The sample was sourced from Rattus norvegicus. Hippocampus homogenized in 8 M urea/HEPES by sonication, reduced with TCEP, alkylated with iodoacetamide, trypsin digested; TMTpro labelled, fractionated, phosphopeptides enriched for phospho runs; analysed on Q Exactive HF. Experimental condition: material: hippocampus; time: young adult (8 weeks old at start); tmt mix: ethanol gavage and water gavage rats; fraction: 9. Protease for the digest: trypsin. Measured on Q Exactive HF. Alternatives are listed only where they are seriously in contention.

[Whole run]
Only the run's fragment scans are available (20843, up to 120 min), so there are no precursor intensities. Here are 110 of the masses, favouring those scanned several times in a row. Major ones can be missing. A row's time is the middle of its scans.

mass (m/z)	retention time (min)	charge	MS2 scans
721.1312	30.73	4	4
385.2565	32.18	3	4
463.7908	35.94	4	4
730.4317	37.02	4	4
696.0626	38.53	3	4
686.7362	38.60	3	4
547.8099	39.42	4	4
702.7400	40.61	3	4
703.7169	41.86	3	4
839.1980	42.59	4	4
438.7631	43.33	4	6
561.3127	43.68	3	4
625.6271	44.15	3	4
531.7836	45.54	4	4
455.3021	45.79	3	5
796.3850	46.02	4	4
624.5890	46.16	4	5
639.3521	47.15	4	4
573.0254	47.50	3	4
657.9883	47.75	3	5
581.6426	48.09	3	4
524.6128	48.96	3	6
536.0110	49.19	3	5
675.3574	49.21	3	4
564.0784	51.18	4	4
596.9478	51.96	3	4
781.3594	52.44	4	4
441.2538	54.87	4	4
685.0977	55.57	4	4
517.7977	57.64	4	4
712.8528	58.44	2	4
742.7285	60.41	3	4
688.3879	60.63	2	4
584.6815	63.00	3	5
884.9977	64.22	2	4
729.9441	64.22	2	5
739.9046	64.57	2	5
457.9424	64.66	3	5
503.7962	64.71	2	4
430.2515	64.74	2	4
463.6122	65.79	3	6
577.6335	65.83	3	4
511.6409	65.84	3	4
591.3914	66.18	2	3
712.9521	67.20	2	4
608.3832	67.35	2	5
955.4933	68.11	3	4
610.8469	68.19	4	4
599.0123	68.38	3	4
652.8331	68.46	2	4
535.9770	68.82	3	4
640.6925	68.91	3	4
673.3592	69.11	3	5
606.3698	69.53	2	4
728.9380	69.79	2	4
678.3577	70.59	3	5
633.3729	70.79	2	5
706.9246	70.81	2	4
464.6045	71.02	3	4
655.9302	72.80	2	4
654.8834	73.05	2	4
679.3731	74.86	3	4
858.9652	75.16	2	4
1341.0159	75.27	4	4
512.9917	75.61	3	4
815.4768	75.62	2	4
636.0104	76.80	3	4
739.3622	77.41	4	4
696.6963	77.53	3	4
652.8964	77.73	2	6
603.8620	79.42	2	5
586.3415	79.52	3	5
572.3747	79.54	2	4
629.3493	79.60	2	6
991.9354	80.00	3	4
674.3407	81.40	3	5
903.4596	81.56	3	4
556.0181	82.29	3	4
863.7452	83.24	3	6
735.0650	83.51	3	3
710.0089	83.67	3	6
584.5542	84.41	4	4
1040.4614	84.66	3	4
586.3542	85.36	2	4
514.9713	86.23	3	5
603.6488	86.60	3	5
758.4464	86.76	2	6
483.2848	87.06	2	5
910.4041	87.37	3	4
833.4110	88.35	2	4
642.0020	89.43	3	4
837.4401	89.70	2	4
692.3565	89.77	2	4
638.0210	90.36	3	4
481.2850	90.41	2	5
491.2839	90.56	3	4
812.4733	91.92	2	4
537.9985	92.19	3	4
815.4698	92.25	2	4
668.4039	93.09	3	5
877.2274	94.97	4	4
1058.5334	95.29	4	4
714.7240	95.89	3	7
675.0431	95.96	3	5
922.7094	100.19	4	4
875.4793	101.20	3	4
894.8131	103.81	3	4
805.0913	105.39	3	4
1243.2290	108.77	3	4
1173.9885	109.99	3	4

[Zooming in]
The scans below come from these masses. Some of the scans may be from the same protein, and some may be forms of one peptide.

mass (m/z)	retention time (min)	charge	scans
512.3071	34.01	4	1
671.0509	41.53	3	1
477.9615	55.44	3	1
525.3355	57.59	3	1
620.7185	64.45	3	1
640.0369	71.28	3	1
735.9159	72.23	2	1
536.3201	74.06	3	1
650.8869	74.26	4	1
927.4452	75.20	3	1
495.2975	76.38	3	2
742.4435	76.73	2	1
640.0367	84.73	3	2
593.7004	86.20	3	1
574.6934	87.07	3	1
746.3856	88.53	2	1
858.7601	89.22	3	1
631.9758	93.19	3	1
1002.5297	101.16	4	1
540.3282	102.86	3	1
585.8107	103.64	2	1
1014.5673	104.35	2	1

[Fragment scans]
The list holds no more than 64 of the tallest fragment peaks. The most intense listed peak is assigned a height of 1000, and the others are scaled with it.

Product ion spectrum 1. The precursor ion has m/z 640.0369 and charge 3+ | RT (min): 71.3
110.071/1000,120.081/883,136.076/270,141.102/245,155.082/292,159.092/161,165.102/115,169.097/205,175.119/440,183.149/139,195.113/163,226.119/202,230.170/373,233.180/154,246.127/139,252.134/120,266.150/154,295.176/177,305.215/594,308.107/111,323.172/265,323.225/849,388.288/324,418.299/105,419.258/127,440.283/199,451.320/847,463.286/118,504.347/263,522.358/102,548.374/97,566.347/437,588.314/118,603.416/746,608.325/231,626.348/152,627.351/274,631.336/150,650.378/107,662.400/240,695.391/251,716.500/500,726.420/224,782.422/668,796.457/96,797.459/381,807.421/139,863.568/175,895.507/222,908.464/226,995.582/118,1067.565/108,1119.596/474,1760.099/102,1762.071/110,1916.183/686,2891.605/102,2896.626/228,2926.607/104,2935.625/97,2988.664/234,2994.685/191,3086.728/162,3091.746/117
Candidates: {"K(tmtpro)AVLFC(cam)LSEDK(tmtpro)": 0.98}
Source protein: Cofilin-1 (Cfl1, P45592)
Fragment matches: {"F immonium": 120.081, "cleaved tag": 305.215, "y1": 451.320, "b2": 504.347, "y2": 566.347, "b3": 603.416, "y3": 695.391, "b4": 716.500, "y4": 782.422, "b5": 863.568, "y5": 895.507}

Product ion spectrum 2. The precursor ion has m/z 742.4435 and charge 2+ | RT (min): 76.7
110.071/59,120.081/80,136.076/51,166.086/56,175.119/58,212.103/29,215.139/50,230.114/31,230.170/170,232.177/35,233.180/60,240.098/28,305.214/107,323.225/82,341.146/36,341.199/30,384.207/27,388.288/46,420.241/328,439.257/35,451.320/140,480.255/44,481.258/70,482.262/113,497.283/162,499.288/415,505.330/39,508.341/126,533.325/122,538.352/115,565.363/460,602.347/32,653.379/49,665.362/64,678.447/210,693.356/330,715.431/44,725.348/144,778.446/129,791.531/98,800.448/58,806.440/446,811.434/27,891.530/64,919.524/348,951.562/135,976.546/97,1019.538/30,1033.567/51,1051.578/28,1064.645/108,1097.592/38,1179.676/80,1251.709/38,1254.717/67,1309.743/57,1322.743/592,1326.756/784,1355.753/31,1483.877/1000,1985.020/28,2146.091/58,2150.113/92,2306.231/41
Candidates: {"(tmtpro)-DIC(cam)LIGGK(tmtpro)": 0.99}
Source protein: von Willebrand factor A domain-containing protein 8 (Vwa8, A0A0G2K3W1)
Fragment matches: {"cleaved tag": 305.214, "b1": 420.241, "y1": 451.320, "a2": 505.330, "y2": 508.341, "b2": 533.325, "y3": 565.363, "a3": 665.362, "y4": 678.447, "b3": 693.356, "a4": 778.446, "y5": 791.531, "b4": 806.440, "a5": 891.530, "b5": 919.524, "y6": 951.562, "b6": 976.546, "b7": 1033.567, "y7": 1064.645, "p": 1483.877}

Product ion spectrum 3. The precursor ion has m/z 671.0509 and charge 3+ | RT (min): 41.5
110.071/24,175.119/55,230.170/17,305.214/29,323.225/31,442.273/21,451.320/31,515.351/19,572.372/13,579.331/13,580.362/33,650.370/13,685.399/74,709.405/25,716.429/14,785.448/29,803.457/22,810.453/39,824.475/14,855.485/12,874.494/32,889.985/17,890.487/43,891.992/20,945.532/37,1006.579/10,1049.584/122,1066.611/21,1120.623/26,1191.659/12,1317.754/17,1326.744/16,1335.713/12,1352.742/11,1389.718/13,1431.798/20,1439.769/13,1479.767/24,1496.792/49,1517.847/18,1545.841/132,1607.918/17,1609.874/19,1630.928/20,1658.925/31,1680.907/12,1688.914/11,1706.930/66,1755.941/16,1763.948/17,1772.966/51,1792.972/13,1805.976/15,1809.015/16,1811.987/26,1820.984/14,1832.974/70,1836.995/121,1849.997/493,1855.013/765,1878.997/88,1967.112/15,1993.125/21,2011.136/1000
Candidates: {"(tmtpro)-PLGSGSAAPQRPIATQR": 0.99}
Source protein: Microtubule-associated protein RP/EB family member 1 (Mapre1, Q66HR2)
Fragment matches: {"y1": 175.119, "cleaved tag": 305.214, "b2": 515.351, "b3": 572.372, "y6": 685.399, "b5": 716.429, "b6-H2O": 785.448, "b6": 803.457, "y7-NH3": 824.475, "b7": 874.494, "b8": 945.532, "y9-NH3": 1049.584, "y9": 1066.611, "y10-NH3": 1120.623, "y11-NH3": 1191.659, "b11": 1326.744, "y13-NH3": 1335.713, "y13": 1352.742, "y14": 1439.769, "y15-NH3": 1479.767, "y15": 1496.792, "b14": 1607.918, "y16": 1609.874, "p": 2011.136}

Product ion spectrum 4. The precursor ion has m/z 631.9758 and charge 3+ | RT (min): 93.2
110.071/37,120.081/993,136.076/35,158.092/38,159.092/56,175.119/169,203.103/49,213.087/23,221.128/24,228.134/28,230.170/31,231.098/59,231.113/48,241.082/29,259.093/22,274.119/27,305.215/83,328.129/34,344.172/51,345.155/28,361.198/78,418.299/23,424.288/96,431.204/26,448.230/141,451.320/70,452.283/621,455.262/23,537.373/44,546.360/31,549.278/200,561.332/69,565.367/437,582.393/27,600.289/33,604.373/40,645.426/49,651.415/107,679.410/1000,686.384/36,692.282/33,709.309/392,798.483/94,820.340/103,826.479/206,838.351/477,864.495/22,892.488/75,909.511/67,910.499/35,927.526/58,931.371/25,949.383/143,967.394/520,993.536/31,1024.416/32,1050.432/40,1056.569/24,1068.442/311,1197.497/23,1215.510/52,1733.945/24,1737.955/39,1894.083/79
Candidates: {"(tmtpro)-FLNFTEEC(cam)TSWR": 0.99}
Source protein: von Willebrand factor A domain-containing protein 8 (Vwa8, A0A0G2K3W1)
Fragment matches: {"F immonium": 120.081, "y1-NH3": 158.092, "W immonium": 159.092, "y1": 175.119, "internal-TE-CO": 203.103, "internal-TE-H2O": 213.087, "internal-LN": 228.134, "internal-TE": 231.098, "internal-EE-H2O": 241.082, "internal-EE": 259.093, "internal-SW": 274.119, "cleaved tag": 305.215, "y2-NH3": 344.172, "y2": 361.198, "a1": 424.288, "y3-NH3": 431.204, "y3": 448.230, "b1": 452.283, "a2": 537.373, "y4": 549.278, "b2": 565.367, "a3": 651.415, "b3": 679.410, "y5-NH3": 692.282, "y5": 709.309, "a4": 798.483, "y6-H2O": 820.340, "b4": 826.479, "y6": 838.351, "b5-H2O": 909.511, "b5-NH3": 910.499, "b5": 927.526, "y7-H2O": 949.383, "y7": 967.394, "y8-H2O": 1050.432, "b6": 1056.569, "y8": 1068.442, "y9-H2O": 1197.497, "y9": 1215.510}

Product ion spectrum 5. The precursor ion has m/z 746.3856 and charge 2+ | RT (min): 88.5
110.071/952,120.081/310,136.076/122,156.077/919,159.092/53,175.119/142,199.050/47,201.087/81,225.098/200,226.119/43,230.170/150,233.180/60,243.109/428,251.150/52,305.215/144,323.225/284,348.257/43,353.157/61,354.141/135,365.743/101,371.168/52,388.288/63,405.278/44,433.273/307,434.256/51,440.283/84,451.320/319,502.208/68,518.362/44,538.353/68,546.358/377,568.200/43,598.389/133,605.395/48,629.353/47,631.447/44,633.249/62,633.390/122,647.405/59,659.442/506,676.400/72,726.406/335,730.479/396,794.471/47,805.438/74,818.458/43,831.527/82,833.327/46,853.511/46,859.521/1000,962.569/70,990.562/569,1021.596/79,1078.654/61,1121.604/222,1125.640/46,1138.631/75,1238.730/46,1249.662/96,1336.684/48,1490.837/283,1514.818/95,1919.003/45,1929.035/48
Candidates: {"(tmtpro)-QLLAEMMQSH": 0.99}
Source protein: von Willebrand factor A domain-containing protein 8 (Vwa8, A0A0G2K3W1)
Fragment matches: {"H immonium": 110.071, "y1": 156.077, "internal-AE": 201.087, "y2-H2O": 225.098, "y2": 243.109, "cleaved tag": 305.215, "y3-H2O": 353.157, "y3-NH3": 354.141, "y3": 371.168, "a1": 405.278, "b1": 433.273, "y4": 502.208, "a2": 518.362, "b2": 546.358, "a3": 631.447, "y5": 633.249, "b3": 659.442, "b4": 730.479, "a5": 831.527, "y7": 833.327, "b5": 859.521, "a6": 962.569, "b6": 990.562, "b7": 1121.604, "b8": 1249.662, "b9": 1336.684}

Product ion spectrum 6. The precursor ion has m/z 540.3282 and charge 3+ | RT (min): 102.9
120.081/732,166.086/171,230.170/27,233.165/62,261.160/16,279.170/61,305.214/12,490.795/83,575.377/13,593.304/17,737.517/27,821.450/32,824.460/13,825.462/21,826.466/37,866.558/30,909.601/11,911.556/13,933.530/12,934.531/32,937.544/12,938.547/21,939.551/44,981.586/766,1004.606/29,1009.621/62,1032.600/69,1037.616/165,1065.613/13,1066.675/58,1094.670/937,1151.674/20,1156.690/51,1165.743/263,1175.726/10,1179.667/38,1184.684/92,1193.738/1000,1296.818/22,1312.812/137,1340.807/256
Candidates: {"(tmtpro)-K(tmtpro)EDLVFIF": 0.99}
Source protein: Cofilin-1 (Cfl1, P45592)
Fragment matches: {"F immonium": 120.081, "y1": 166.086, "y2-H2O": 261.160, "y2": 279.170, "cleaved tag": 305.214, "b1": 737.517, "b2": 866.558, "b3": 981.586, "a4": 1066.675, "b4": 1094.670, "a5": 1165.743, "b5-H2O": 1175.726, "b5": 1193.738, "a6": 1312.812, "b6": 1340.807}

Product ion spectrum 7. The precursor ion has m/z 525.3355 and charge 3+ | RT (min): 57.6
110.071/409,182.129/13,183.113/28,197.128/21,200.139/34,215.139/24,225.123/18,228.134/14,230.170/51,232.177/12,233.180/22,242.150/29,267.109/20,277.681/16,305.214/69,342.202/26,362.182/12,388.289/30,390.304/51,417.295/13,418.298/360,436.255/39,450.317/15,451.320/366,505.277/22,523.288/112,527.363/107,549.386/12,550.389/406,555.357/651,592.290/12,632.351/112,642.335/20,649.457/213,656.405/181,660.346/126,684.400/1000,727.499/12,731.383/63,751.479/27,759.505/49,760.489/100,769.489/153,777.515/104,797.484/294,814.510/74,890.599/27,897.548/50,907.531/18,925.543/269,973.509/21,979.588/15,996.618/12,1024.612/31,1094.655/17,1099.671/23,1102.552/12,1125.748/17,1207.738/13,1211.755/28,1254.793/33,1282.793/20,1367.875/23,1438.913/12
Candidates: {"(tmtpro)-IHEIQVVK(tmtpro)": 0.99}
Source protein: Large ribosomal subunit protein bL19m (Mrpl19, A6IAH2)
Fragment matches: {"H immonium": 110.071, "internal-QV-CO": 200.139, "internal-QV": 228.134, "internal-IQ": 242.150, "internal-HE": 267.109, "cleaved tag": 305.214, "a1": 390.304, "b1": 418.298, "y1": 451.320, "a2": 527.363, "y2": 550.389, "b2": 555.357, "y3": 649.457, "a3": 656.405, "b3": 684.400, "y4-H2O": 759.505, "y4-NH3": 760.489, "a4": 769.489, "y4": 777.515, "b4": 797.484, "y5": 890.599, "a5": 897.548, "b5-H2O": 907.531, "b5": 925.543, "a6": 996.618, "b6": 1024.612}

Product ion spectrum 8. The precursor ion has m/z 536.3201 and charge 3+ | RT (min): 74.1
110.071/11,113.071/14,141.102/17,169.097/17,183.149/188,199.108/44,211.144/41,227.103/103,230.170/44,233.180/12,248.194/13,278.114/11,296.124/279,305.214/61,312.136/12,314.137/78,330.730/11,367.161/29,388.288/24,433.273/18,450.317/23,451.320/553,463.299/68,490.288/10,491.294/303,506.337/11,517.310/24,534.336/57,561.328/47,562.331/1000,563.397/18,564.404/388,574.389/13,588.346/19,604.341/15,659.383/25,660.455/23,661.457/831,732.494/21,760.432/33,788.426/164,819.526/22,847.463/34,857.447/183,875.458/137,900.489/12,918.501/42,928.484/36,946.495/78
Candidates: {"(tmtpro)-WAPESAPLK(tmtpro)": 0.99}
Source protein: Cofilin-1 (Cfl1, P45592)
Fragment matches: {"internal-AP-CO": 141.102, "internal-AP": 169.097, "internal-PL-CO": 183.149, "internal-PE-CO": 199.108, "internal-PL": 211.144, "internal-PE": 227.103, "internal-PES-H2O": 296.124, "cleaved tag": 305.214, "internal-PES": 314.137, "y1": 451.320, "a1": 463.299, "b1": 491.294, "a2": 534.336, "b2": 562.331, "y2": 564.404, "b3": 659.383, "y3": 661.457, "y4": 732.494, "a4": 760.432, "b4": 788.426, "y5": 819.526, "a5": 847.463, "b5-H2O": 857.447, "b5": 875.458, "a6": 918.501, "b6-H2O": 928.484, "b6": 946.495}

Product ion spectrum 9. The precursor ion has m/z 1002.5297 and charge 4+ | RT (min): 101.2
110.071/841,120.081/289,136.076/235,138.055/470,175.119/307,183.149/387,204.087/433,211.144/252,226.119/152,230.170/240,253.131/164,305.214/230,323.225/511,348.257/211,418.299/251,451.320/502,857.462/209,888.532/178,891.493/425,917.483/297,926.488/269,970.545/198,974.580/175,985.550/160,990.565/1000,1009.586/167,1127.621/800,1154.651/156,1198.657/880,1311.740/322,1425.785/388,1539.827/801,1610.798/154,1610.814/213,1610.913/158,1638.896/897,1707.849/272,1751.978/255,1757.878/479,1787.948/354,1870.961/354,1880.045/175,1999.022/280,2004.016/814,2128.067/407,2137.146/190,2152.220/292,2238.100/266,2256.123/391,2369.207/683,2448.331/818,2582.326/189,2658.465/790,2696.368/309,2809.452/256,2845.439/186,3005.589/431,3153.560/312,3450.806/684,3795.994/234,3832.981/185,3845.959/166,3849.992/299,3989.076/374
Candidates: {"(tmtpro)-LELC(cam)AVHALNNVLQEQLFSQEAADEIC(cam)K(tmtpro)R": 0.99}
Source protein: Aspartate dehydrogenase domain-containing protein (rCG_54248, A6JAP0)
Fragment matches: {"H immonium": 110.071, "F immonium": 120.081, "y1": 175.119, "cleaved tag": 305.214, "b1": 418.299, "b5": 891.493, "b6": 990.565, "y5": 1009.586, "b7": 1127.621, "b8": 1198.657, "b9": 1311.740, "b10": 1425.785, "b11": 1539.827, "y11": 1610.814, "b12": 1638.896, "b13": 1751.978, "y12": 1757.878, "y13": 1870.961, "b14": 1880.045, "y14": 1999.022, "y15": 2128.067, "b16": 2137.146, "y16-H2O": 2238.100, "y16": 2256.123, "y17": 2369.207, "y19": 2582.326, "y20": 2696.368, "y21": 2809.452, "b28": 3832.981}

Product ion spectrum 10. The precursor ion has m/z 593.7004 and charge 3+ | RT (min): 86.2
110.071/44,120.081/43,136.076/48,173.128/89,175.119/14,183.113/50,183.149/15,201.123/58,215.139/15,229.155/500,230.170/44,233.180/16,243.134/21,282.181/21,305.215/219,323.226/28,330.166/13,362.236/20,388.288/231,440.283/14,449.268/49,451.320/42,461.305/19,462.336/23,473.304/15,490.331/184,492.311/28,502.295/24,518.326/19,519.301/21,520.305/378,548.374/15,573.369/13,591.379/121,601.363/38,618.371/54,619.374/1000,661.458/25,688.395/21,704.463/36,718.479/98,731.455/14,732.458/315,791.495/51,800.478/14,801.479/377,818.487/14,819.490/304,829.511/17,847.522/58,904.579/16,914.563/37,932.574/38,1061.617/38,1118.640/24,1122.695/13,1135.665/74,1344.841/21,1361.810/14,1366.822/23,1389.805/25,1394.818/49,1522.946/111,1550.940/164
Candidates: {"(tmtpro)-GSAVISLEGK(tmtpro)PL": 0.99}
Source protein: Cofilin-1 (Cfl1, P45592)
Fragment matches: {"internal-IS-CO": 173.128, "internal-IS-H2O": 183.113, "internal-IS": 201.123, "internal-LE-CO": 215.139, "y2": 229.155, "internal-LE": 243.134, "cleaved tag": 305.215, "internal-SLE": 330.166, "b1": 362.236, "b2": 449.268, "internal-GK(tmtpro)-CO": 462.336, "internal-GK(tmtpro)": 490.331, "a3": 492.311, "b3-H2O": 502.295, "b3": 520.305, "a4": 591.379, "b4-H2O": 601.363, "b4": 619.374, "y3": 661.458, "a5": 704.463, "y4": 718.479, "b5": 732.458, "a6": 791.495, "b6-H2O": 801.479, "b6": 819.490, "y5-H2O": 829.511, "y5": 847.522, "a7": 904.579, "b7-H2O": 914.563, "b7": 932.574, "b8": 1061.617, "b9": 1118.640, "a10": 1522.946, "b10": 1550.940}

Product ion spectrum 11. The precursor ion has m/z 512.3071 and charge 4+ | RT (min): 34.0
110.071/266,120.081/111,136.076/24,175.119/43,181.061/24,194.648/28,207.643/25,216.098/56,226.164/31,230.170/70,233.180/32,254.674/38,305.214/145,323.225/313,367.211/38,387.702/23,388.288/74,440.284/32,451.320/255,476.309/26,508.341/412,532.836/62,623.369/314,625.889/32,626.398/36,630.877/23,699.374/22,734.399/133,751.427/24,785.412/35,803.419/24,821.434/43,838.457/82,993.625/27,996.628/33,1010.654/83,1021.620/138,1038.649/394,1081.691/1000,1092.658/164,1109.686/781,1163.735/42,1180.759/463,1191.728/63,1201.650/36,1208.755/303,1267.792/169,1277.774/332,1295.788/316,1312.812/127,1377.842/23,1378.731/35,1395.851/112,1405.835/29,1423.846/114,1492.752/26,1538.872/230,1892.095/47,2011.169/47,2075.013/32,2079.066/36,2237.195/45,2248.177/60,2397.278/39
Candidates: {"(tmtpro)-RPRPLNAVSQDGK(tmtpro)": 0.99}
Source protein: Y-box-binding protein 3 (Ybx3, Q62764)
Fragment matches: {"internal-SQ": 216.098, "y1++": 226.164, "y2++": 254.674, "cleaved tag": 305.214, "y4-H2O++": 367.211, "y1": 451.320, "y2": 508.341, "y3": 623.369, "y4-NH3": 734.399, "y4": 751.427, "y5-NH3": 821.434, "y5": 838.457, "a6": 1010.654, "b6-NH3": 1021.620, "b6": 1038.649, "a7": 1081.691, "b7-NH3": 1092.658, "b7": 1109.686, "a8": 1180.759, "b8-NH3": 1191.728, "b8": 1208.755, "a9": 1267.792, "b9-H2O": 1277.774, "b9": 1295.788, "a10": 1395.851, "b10-H2O": 1405.835, "b10": 1423.846, "b11": 1538.872}

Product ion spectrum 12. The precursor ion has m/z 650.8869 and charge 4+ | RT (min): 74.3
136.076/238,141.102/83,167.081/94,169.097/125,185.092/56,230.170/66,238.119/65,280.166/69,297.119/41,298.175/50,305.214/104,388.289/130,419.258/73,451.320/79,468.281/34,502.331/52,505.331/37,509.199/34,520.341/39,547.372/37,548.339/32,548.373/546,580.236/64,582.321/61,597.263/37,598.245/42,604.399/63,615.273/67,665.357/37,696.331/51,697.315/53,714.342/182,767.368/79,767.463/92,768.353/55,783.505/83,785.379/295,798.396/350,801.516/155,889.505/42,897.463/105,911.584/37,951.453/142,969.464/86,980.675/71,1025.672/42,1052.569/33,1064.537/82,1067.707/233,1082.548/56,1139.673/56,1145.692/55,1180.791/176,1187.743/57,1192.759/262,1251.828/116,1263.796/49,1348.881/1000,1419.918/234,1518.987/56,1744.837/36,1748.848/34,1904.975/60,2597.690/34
Candidates: {"QGQETAVAPSLVAPALSK(tmtpro)PK(tmtpro)": 0.99}
Source protein: Microtubule-associated protein RP/EB family member 1 (Mapre1, Q66HR2)
Fragment matches: {"internal-AP-CO": 141.102, "internal-PS-H2O": 167.081, "internal-AP": 169.097, "internal-PS": 185.092, "internal-PSL-H2O": 280.166, "b3-NH3": 297.119, "internal-PSL": 298.175, "cleaved tag": 305.214, "y1": 451.320, "internal-PSLVA": 468.281, "internal-SK(tmtpro)-H2O": 502.331, "internal-SK(tmtpro)": 520.341, "y2": 548.373, "b6-H2O": 597.263, "b6-NH3": 598.245, "b6": 615.273, "b7-H2O": 696.331, "b7-NH3": 697.315, "b7": 714.342, "b8-H2O": 767.368, "b8-NH3": 768.353, "b8": 785.379, "internal-PALSK(tmtpro)": 801.516, "b10-H2O": 951.453, "b10": 969.464, "y3": 980.675, "b11-H2O": 1064.537, "y4": 1067.707, "b11": 1082.548, "y5": 1180.791, "y6": 1251.828, "y7": 1348.881, "y8": 1419.918, "y9": 1518.987}

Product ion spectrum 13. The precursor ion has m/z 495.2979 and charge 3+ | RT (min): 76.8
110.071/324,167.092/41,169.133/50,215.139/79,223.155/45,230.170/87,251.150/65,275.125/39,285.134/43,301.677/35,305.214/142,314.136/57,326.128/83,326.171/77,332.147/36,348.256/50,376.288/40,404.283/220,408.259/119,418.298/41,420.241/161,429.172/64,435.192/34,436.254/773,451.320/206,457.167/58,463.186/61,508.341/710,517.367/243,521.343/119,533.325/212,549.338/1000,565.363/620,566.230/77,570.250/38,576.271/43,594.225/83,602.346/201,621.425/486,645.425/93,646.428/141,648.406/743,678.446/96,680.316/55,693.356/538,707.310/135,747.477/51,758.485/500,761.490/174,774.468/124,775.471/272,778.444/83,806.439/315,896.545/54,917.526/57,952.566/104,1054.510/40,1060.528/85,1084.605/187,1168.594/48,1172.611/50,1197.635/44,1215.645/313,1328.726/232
The same neutral mass as scan 2, in a different charge state and at about the same time. The peaks in common include that scan's b1, b2, b3, b4, y1, y2, y3 and y4.
Candidates: {"(tmtpro)-DIC(cam)LIGGK(tmtpro)": 0.99}
Source protein: von Willebrand factor A domain-containing protein 8 (Vwa8, A0A0G2K3W1)
Fragment matches: {"cleaved tag": 305.214, "b1": 420.241, "y1": 451.320, "y2": 508.341, "b2": 533.325, "y3": 565.363, "y4": 678.446, "b3": 693.356, "a4": 778.444, "b4": 806.439}

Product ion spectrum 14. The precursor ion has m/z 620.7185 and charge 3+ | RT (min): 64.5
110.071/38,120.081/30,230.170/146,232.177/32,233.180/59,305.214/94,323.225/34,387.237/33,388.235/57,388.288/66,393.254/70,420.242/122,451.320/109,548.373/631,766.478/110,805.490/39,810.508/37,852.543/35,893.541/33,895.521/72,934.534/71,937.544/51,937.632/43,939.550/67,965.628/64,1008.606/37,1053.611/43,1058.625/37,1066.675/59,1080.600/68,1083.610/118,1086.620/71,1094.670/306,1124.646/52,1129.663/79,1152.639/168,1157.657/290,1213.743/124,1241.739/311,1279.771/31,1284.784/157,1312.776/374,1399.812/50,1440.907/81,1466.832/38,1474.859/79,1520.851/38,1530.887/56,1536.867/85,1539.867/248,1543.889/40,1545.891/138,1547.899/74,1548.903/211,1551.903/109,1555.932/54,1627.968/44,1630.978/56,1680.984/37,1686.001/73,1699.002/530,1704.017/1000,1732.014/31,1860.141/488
Candidates: {"(tmtpro)-DK(tmtpro)LEFAPK(tmtpro)": 0.99}
Source protein: Small integral membrane protein 12 (Smim12, D4ACP2)
Fragment matches: {"F immonium": 120.081, "cleaved tag": 305.214, "b1": 420.242, "y1": 451.320, "y2": 548.373, "y4": 766.478, "b2": 852.543, "y5": 895.521, "a3": 937.632, "b3": 965.628, "y6": 1008.606, "a4": 1066.675, "b4": 1094.670, "a5": 1213.743, "b5": 1241.739, "a6": 1284.784, "b6": 1312.776, "y7": 1440.907, "p": 1860.141}

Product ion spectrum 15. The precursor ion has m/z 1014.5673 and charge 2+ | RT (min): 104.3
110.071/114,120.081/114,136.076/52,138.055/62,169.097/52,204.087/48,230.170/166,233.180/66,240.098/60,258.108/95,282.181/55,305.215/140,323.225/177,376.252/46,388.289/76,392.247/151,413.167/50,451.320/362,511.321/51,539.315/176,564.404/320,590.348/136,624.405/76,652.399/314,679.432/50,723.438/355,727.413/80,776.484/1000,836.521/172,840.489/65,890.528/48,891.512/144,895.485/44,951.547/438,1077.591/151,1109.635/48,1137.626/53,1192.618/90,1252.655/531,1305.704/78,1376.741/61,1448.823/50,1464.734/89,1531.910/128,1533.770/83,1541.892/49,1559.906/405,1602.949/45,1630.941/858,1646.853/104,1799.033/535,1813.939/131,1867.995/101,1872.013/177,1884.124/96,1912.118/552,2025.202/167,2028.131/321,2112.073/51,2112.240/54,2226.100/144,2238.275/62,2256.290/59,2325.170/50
Candidates: {"(tmtpro)-SFLALDWDPDLK(tmtpro)": 0.99}
Source protein: Ubiquitin carboxyl-terminal hydrolase 15 (Usp15, Q9R085)
Fragment matches: {"F immonium": 120.081, "cleaved tag": 305.215, "b1": 392.247, "y1": 451.320, "a2": 511.321, "b2": 539.315, "y2": 564.404, "a3": 624.405, "b3": 652.399, "y3": 679.432, "b4": 723.438, "y4": 776.484, "b5": 836.521, "y5": 891.512, "b6": 951.547, "y6": 1077.591, "a7": 1109.635, "b7": 1137.626, "y7": 1192.618, "b8": 1252.655, "y8": 1305.704, "y9": 1376.741, "b10": 1464.734, "p": 2028.131}

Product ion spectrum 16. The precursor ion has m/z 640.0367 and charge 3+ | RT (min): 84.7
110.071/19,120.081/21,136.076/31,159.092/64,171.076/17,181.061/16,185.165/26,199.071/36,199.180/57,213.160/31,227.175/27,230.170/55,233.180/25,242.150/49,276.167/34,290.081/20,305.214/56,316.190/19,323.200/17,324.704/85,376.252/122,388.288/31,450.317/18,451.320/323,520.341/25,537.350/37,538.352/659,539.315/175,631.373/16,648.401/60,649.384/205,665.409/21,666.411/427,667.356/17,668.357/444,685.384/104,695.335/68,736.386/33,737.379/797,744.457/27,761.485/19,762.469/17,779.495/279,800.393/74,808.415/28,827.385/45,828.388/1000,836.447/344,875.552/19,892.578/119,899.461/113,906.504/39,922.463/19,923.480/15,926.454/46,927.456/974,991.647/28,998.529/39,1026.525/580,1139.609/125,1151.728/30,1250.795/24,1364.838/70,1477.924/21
Candidates: {"(tmtpro)-AYEC(cam)VVLLQSK(tmtpro)": 0.99}
Source protein: Arginine--tRNA ligase, cytoplasmic (Rars1, P40329)
Fragment matches: {"Y immonium": 136.076, "internal-VL-CO": 185.165, "internal-LL-CO": 199.180, "internal-VL": 213.160, "internal-LL": 227.175, "internal-LQ": 242.150, "internal-EC(cam)": 290.081, "cleaved tag": 305.214, "y3-H2O++": 324.704, "b1": 376.252, "y1": 451.320, "y2-H2O": 520.341, "y7-NH3++": 537.350, "y2": 538.352, "b2": 539.315, "y3-H2O": 648.401, "y3-NH3": 649.384, "y3": 666.411, "b3": 668.357, "y4-H2O": 761.485, "y4-NH3": 762.469, "y4": 779.495, "a4": 800.393, "b4": 828.388, "y5-NH3": 875.552, "y5": 892.578, "a5": 899.461, "b5": 927.456, "y6": 991.647, "a6": 998.529, "b6": 1026.525, "b7": 1139.609}

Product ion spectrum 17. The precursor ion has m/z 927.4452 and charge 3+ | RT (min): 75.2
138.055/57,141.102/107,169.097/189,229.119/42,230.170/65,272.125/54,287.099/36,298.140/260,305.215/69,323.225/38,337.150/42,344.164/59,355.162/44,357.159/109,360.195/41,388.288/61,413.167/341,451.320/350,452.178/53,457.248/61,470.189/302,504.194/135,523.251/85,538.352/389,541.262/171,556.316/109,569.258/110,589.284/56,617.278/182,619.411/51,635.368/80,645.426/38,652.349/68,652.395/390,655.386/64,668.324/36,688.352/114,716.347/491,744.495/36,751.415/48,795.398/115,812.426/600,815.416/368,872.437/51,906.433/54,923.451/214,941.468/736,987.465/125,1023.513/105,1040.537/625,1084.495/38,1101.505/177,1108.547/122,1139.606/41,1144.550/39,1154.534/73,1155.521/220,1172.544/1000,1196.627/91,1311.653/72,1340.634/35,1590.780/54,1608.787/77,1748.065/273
Candidates: {"C(cam)PVM(ox)LVVGDNAPAEDGVVEC(cam)NSK(tmtpro)": 0.99}
Source protein: Protein NDRG4 (Ndrg4, Q9Z2L9)
Fragment matches: {"internal-AP-CO": 141.102, "internal-AP": 169.097, "internal-VE": 229.119, "internal-VGD": 272.125, "internal-GDN": 287.099, "internal-PAE": 298.140, "cleaved tag": 305.215, "internal-PVM(ox)": 344.164, "b3": 357.159, "internal-VM(ox)L": 360.195, "internal-PAED": 413.167, "y1": 451.320, "internal-PVM(ox)L": 457.248, "internal-PAEDG": 470.189, "b4": 504.194, "y2": 538.352, "internal-PVM(ox)LV": 556.316, "internal-PAEDGV": 569.258, "a5": 589.284, "b5": 617.278, "y3-NH3": 635.368, "b6-CH4SO": 652.349, "y3": 652.395, "internal-PVM(ox)LVV": 655.386, "a6": 688.352, "b6": 716.347, "b7-CH4SO": 751.415, "y4-NH3": 795.398, "y4": 812.426, "b7": 815.416, "b8": 872.437, "y5-H2O": 923.451, "y5": 941.468, "b9": 987.465, "y6-NH3": 1023.513, "y6": 1040.537, "b10": 1101.505, "b11-CH4SO": 1108.547, "y7": 1139.606, "a11": 1144.550, "b11-H2O": 1154.534, "b11-NH3": 1155.521, "b11": 1172.544, "y8": 1196.627, "y9": 1311.653, "b13": 1340.634, "y12-H2O": 1590.780, "y12": 1608.787}

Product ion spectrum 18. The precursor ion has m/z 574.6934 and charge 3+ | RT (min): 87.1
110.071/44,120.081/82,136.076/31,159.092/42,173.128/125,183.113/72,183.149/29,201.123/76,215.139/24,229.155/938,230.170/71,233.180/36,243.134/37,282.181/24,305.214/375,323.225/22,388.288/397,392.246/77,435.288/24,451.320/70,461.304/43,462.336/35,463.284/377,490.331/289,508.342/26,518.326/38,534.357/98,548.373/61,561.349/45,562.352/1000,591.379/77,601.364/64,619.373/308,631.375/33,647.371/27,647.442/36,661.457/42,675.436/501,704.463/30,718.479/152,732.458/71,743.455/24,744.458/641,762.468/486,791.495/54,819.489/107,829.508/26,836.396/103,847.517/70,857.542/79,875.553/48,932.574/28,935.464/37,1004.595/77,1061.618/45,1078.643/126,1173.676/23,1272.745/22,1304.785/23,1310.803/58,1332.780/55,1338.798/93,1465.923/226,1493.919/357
Against scan 10, this peptide measures about 57.02 Da lighter. Shared peaks include scan 10's y2, y3, y4 and y5. Shifted by that mass: scan 10's b2 to 392.246 (b1 here), b3 to 463.284 (b2 here), b4 to 562.352 (b3 here), b5 to 675.436 (b4 here), b6 to 762.468 (b5 here).
Candidates: {"(tmtpro)-SAVISLEGK(tmtpro)PL": 0.99}
Source protein: Cofilin-1 (Cfl1, P45592)
Fragment matches: {"internal-IS-CO": 173.128, "internal-IS-H2O": 183.113, "internal-IS": 201.123, "internal-LE-CO": 215.139, "y2": 229.155, "internal-LE": 243.134, "cleaved tag": 305.214, "b1": 392.246, "a2": 435.288, "internal-GK(tmtpro)-CO": 462.336, "b2": 463.284, "internal-GK(tmtpro)": 490.331, "a3": 534.357, "b3": 562.352, "internal-EGK(tmtpro)-H2O": 601.364, "internal-EGK(tmtpro)": 619.373, "a4": 647.442, "y3": 661.457, "b4": 675.436, "y4": 718.479, "internal-LEGK(tmtpro)": 732.458, "b5-H2O": 744.458, "b5": 762.468, "y5-H2O": 829.508, "y5": 847.517, "b6-H2O": 857.542, "b6": 875.553, "b7": 1004.595, "b8": 1061.618, "a9": 1465.923, "b9": 1493.919}

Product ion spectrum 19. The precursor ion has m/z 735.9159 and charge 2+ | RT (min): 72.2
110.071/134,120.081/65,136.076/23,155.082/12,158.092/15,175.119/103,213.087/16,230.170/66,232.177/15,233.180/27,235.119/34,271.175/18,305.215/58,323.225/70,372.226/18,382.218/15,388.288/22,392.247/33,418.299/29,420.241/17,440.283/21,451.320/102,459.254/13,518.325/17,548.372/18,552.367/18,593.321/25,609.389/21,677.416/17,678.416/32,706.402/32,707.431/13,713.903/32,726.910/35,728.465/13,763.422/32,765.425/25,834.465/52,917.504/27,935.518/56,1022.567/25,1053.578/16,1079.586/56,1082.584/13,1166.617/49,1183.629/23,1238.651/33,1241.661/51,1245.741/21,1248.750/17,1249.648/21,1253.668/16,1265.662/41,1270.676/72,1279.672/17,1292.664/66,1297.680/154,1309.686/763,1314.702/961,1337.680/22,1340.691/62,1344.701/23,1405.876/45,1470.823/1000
Candidates: {"(tmtpro)-SGSGLGATFTLR": 0.90}
Source protein: Large ribosomal subunit protein bL19m (Mrpl19, A6IAH2)
Fragment matches: {"F immonium": 120.081, "y1-NH3": 158.092, "y1": 175.119, "y2-NH3": 271.175, "cleaved tag": 305.215, "y3-NH3": 372.226, "b1": 392.247, "b4": 593.321, "a5": 678.416, "b5": 706.402, "p-H2O++": 726.910, "b6": 763.422, "y7": 765.425, "b7": 834.465, "b8-H2O": 917.504, "b8": 935.518, "y10": 1022.567, "y11": 1079.586, "b9": 1082.584, "b10": 1183.629, "p": 1470.823}

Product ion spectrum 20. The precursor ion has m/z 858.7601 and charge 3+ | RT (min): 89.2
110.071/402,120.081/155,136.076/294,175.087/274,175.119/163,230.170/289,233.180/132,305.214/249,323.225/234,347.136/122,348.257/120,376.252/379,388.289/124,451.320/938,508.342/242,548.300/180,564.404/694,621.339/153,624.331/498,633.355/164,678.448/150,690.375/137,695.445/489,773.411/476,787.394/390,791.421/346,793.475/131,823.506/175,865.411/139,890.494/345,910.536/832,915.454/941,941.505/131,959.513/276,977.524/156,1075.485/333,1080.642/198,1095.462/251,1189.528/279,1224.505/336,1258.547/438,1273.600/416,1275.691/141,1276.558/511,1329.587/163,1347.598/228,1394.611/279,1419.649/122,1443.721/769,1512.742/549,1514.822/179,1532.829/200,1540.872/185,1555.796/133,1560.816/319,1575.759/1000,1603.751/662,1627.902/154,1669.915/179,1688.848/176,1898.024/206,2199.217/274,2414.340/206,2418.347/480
Candidates: {"(tmtpro)-FGDYQC(cam)NSAM(ox)GISQMLK(tmtpro)": 0.99}
Source protein: Arginine--tRNA ligase, cytoplasmic (Rars1, P40329)
Fragment matches: {"F immonium": 120.081, "Y immonium": 136.076, "cleaved tag": 305.214, "internal-SQM": 347.136, "y1": 451.320, "y2": 564.404, "b3": 624.331, "y3": 695.445, "b4": 787.394, "y4": 823.506, "y5": 910.536, "b5": 915.454, "b6": 1075.485, "y7": 1080.642, "b7": 1189.528, "b8-H2O": 1258.547, "b8": 1276.558, "b9-H2O": 1329.587, "b9": 1347.598}

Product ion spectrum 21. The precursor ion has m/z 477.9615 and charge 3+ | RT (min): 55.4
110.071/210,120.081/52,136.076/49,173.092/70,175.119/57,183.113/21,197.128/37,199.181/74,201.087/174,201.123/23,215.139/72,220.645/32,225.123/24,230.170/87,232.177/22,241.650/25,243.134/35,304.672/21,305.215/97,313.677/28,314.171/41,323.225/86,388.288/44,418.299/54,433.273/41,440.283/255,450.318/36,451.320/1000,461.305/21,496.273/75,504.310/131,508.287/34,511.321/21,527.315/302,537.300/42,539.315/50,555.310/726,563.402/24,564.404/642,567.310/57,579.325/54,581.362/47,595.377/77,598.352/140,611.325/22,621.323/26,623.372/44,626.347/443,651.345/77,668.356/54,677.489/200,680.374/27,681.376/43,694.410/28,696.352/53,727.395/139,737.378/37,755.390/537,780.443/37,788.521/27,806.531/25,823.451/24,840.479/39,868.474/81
Candidates: {"(tmtpro)-SYAELIK(tmtpro)": 0.99}
Source protein: Ubiquitin carboxyl-terminal hydrolase 15 (Usp15, Q9R085)
Fragment matches: {"Y immonium": 136.076, "internal-AE-CO": 173.092, "internal-AE": 201.087, "internal-EL-CO": 215.139, "internal-EL-H2O": 225.123, "internal-EL": 243.134, "cleaved tag": 305.215, "internal-AEL": 314.171, "y1": 451.320, "a2": 527.315, "b2-H2O": 537.300, "b2": 555.310, "y2": 564.404, "a3": 598.352, "b3": 626.347, "y3": 677.489, "a4": 727.395, "b4-H2O": 737.378, "b4": 755.390, "y4-H2O": 788.521, "y4": 806.531, "a5": 840.479, "b5": 868.474}

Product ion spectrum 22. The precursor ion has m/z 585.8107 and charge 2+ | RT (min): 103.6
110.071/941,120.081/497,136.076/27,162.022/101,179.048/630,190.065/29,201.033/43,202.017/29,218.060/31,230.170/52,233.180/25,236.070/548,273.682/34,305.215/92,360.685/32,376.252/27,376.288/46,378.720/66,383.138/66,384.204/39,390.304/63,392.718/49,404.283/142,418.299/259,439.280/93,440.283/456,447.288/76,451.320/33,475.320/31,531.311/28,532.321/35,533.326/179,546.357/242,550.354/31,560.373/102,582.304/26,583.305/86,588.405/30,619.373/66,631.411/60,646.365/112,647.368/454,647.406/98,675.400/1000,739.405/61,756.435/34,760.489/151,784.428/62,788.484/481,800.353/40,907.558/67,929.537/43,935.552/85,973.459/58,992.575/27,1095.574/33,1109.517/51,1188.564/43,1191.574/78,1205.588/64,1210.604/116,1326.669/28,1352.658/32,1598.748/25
Candidates: {"(tmtpro)-LQELFGC(cam)": 0.99}
Source protein: Arginine--tRNA ligase, cytoplasmic (Rars1, P40329)
Fragment matches: {"F immonium": 120.081, "y1": 179.048, "y2-H2O": 218.060, "y2": 236.070, "cleaved tag": 305.215, "y3": 383.138, "a1": 390.304, "b1": 418.299, "b2": 546.357, "a3": 647.406, "b3": 675.400, "a4": 760.489, "b4": 788.484, "a5": 907.558, "b5": 935.552, "b6": 992.575}

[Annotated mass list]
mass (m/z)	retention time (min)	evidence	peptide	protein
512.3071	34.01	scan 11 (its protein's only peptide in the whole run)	(tmtpro)-RPRPLNAVSQDGK(tmtpro)	Ybx3 (rests on one peptide)
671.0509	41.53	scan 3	(tmtpro)-PLGSGSAAPQRPIATQR	Mapre1
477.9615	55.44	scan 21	(tmtpro)-SYAELIK(tmtpro)	Usp15
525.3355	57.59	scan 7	(tmtpro)-IHEIQVVK(tmtpro)	Mrpl19
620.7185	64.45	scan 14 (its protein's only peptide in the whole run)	(tmtpro)-DK(tmtpro)LEFAPK(tmtpro)	Smim12 (rests on one peptide)
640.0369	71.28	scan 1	K(tmtpro)AVLFC(cam)LSEDK(tmtpro)	Cfl1
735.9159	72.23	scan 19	(tmtpro)-SGSGLGATFTLR	Mrpl19
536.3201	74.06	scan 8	(tmtpro)-WAPESAPLK(tmtpro)	Cfl1
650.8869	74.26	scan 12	QGQETAVAPSLVAPALSK(tmtpro)PK(tmtpro)	Mapre1
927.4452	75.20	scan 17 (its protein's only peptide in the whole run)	C(cam)PVM(ox)LVVGDNAPAEDGVVEC(cam)NSK(tmtpro)	Ndrg4 (rests on one peptide)
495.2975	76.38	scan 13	(tmtpro)-DIC(cam)LIGGK(tmtpro)	Vwa8
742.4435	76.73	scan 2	(tmtpro)-DIC(cam)LIGGK(tmtpro)	Vwa8
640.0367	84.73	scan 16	(tmtpro)-AYEC(cam)VVLLQSK(tmtpro)	Rars1
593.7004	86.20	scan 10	(tmtpro)-GSAVISLEGK(tmtpro)PL	Cfl1
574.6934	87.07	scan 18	(tmtpro)-SAVISLEGK(tmtpro)PL	Cfl1
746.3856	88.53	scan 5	(tmtpro)-QLLAEMMQSH	Vwa8
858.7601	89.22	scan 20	(tmtpro)-FGDYQC(cam)NSAM(ox)GISQMLK(tmtpro)	Rars1
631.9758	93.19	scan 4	(tmtpro)-FLNFTEEC(cam)TSWR	Vwa8
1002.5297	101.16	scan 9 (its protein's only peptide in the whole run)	(tmtpro)-LELC(cam)AVHALNNVLQEQLFSQEAADEIC(cam)K(tmtpro)R	Aspartate dehydrogenase domain-containing protein (A6JAP0) (rests on one peptide)
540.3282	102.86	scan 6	(tmtpro)-K(tmtpro)EDLVFIF	Cfl1
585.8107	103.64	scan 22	(tmtpro)-LQELFGC(cam)	Rars1
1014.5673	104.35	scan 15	(tmtpro)-SFLALDWDPDLK(tmtpro)	Usp15

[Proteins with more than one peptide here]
- Scans 1, 6, 8, 10 and 18: 5 peptides of Cofilin-1 (Cfl1, P45592). These scans cover residues 34-44, 96-112 and 155-166 of its 166 residues.
- Scans 2, 4, 5 and 13: 3 peptides of von Willebrand factor A domain-containing protein 8 (Vwa8, A0A0G2K3W1). These scans cover residues 428-437, 441-448 and 1093-1104 of its 1905 residues.
- Scans 3 and 12: 2 peptides of Microtubule-associated protein RP/EB family member 1 (Mapre1, Q66HR2). These scans cover residues 131-150 and 152-168 of its 268 residues.
- Scans 7 and 19: 2 peptides of Large ribosomal subunit protein bL19m (Mrpl19, A6IAH2). These scans cover residues 141-152 and 171-178 of its 292 residues.
- Scans 15 and 21: 2 peptides of Ubiquitin carboxyl-terminal hydrolase 15 (Usp15, Q9R085). These scans cover residues 312-318 and 718-729 of its 952 residues.
- Scans 16, 20 and 22: 3 peptides of Arginine--tRNA ligase, cytoplasmic (Rars1, P40329). These scans cover residues 80-86, 110-126 and 290-300 of its 660 residues.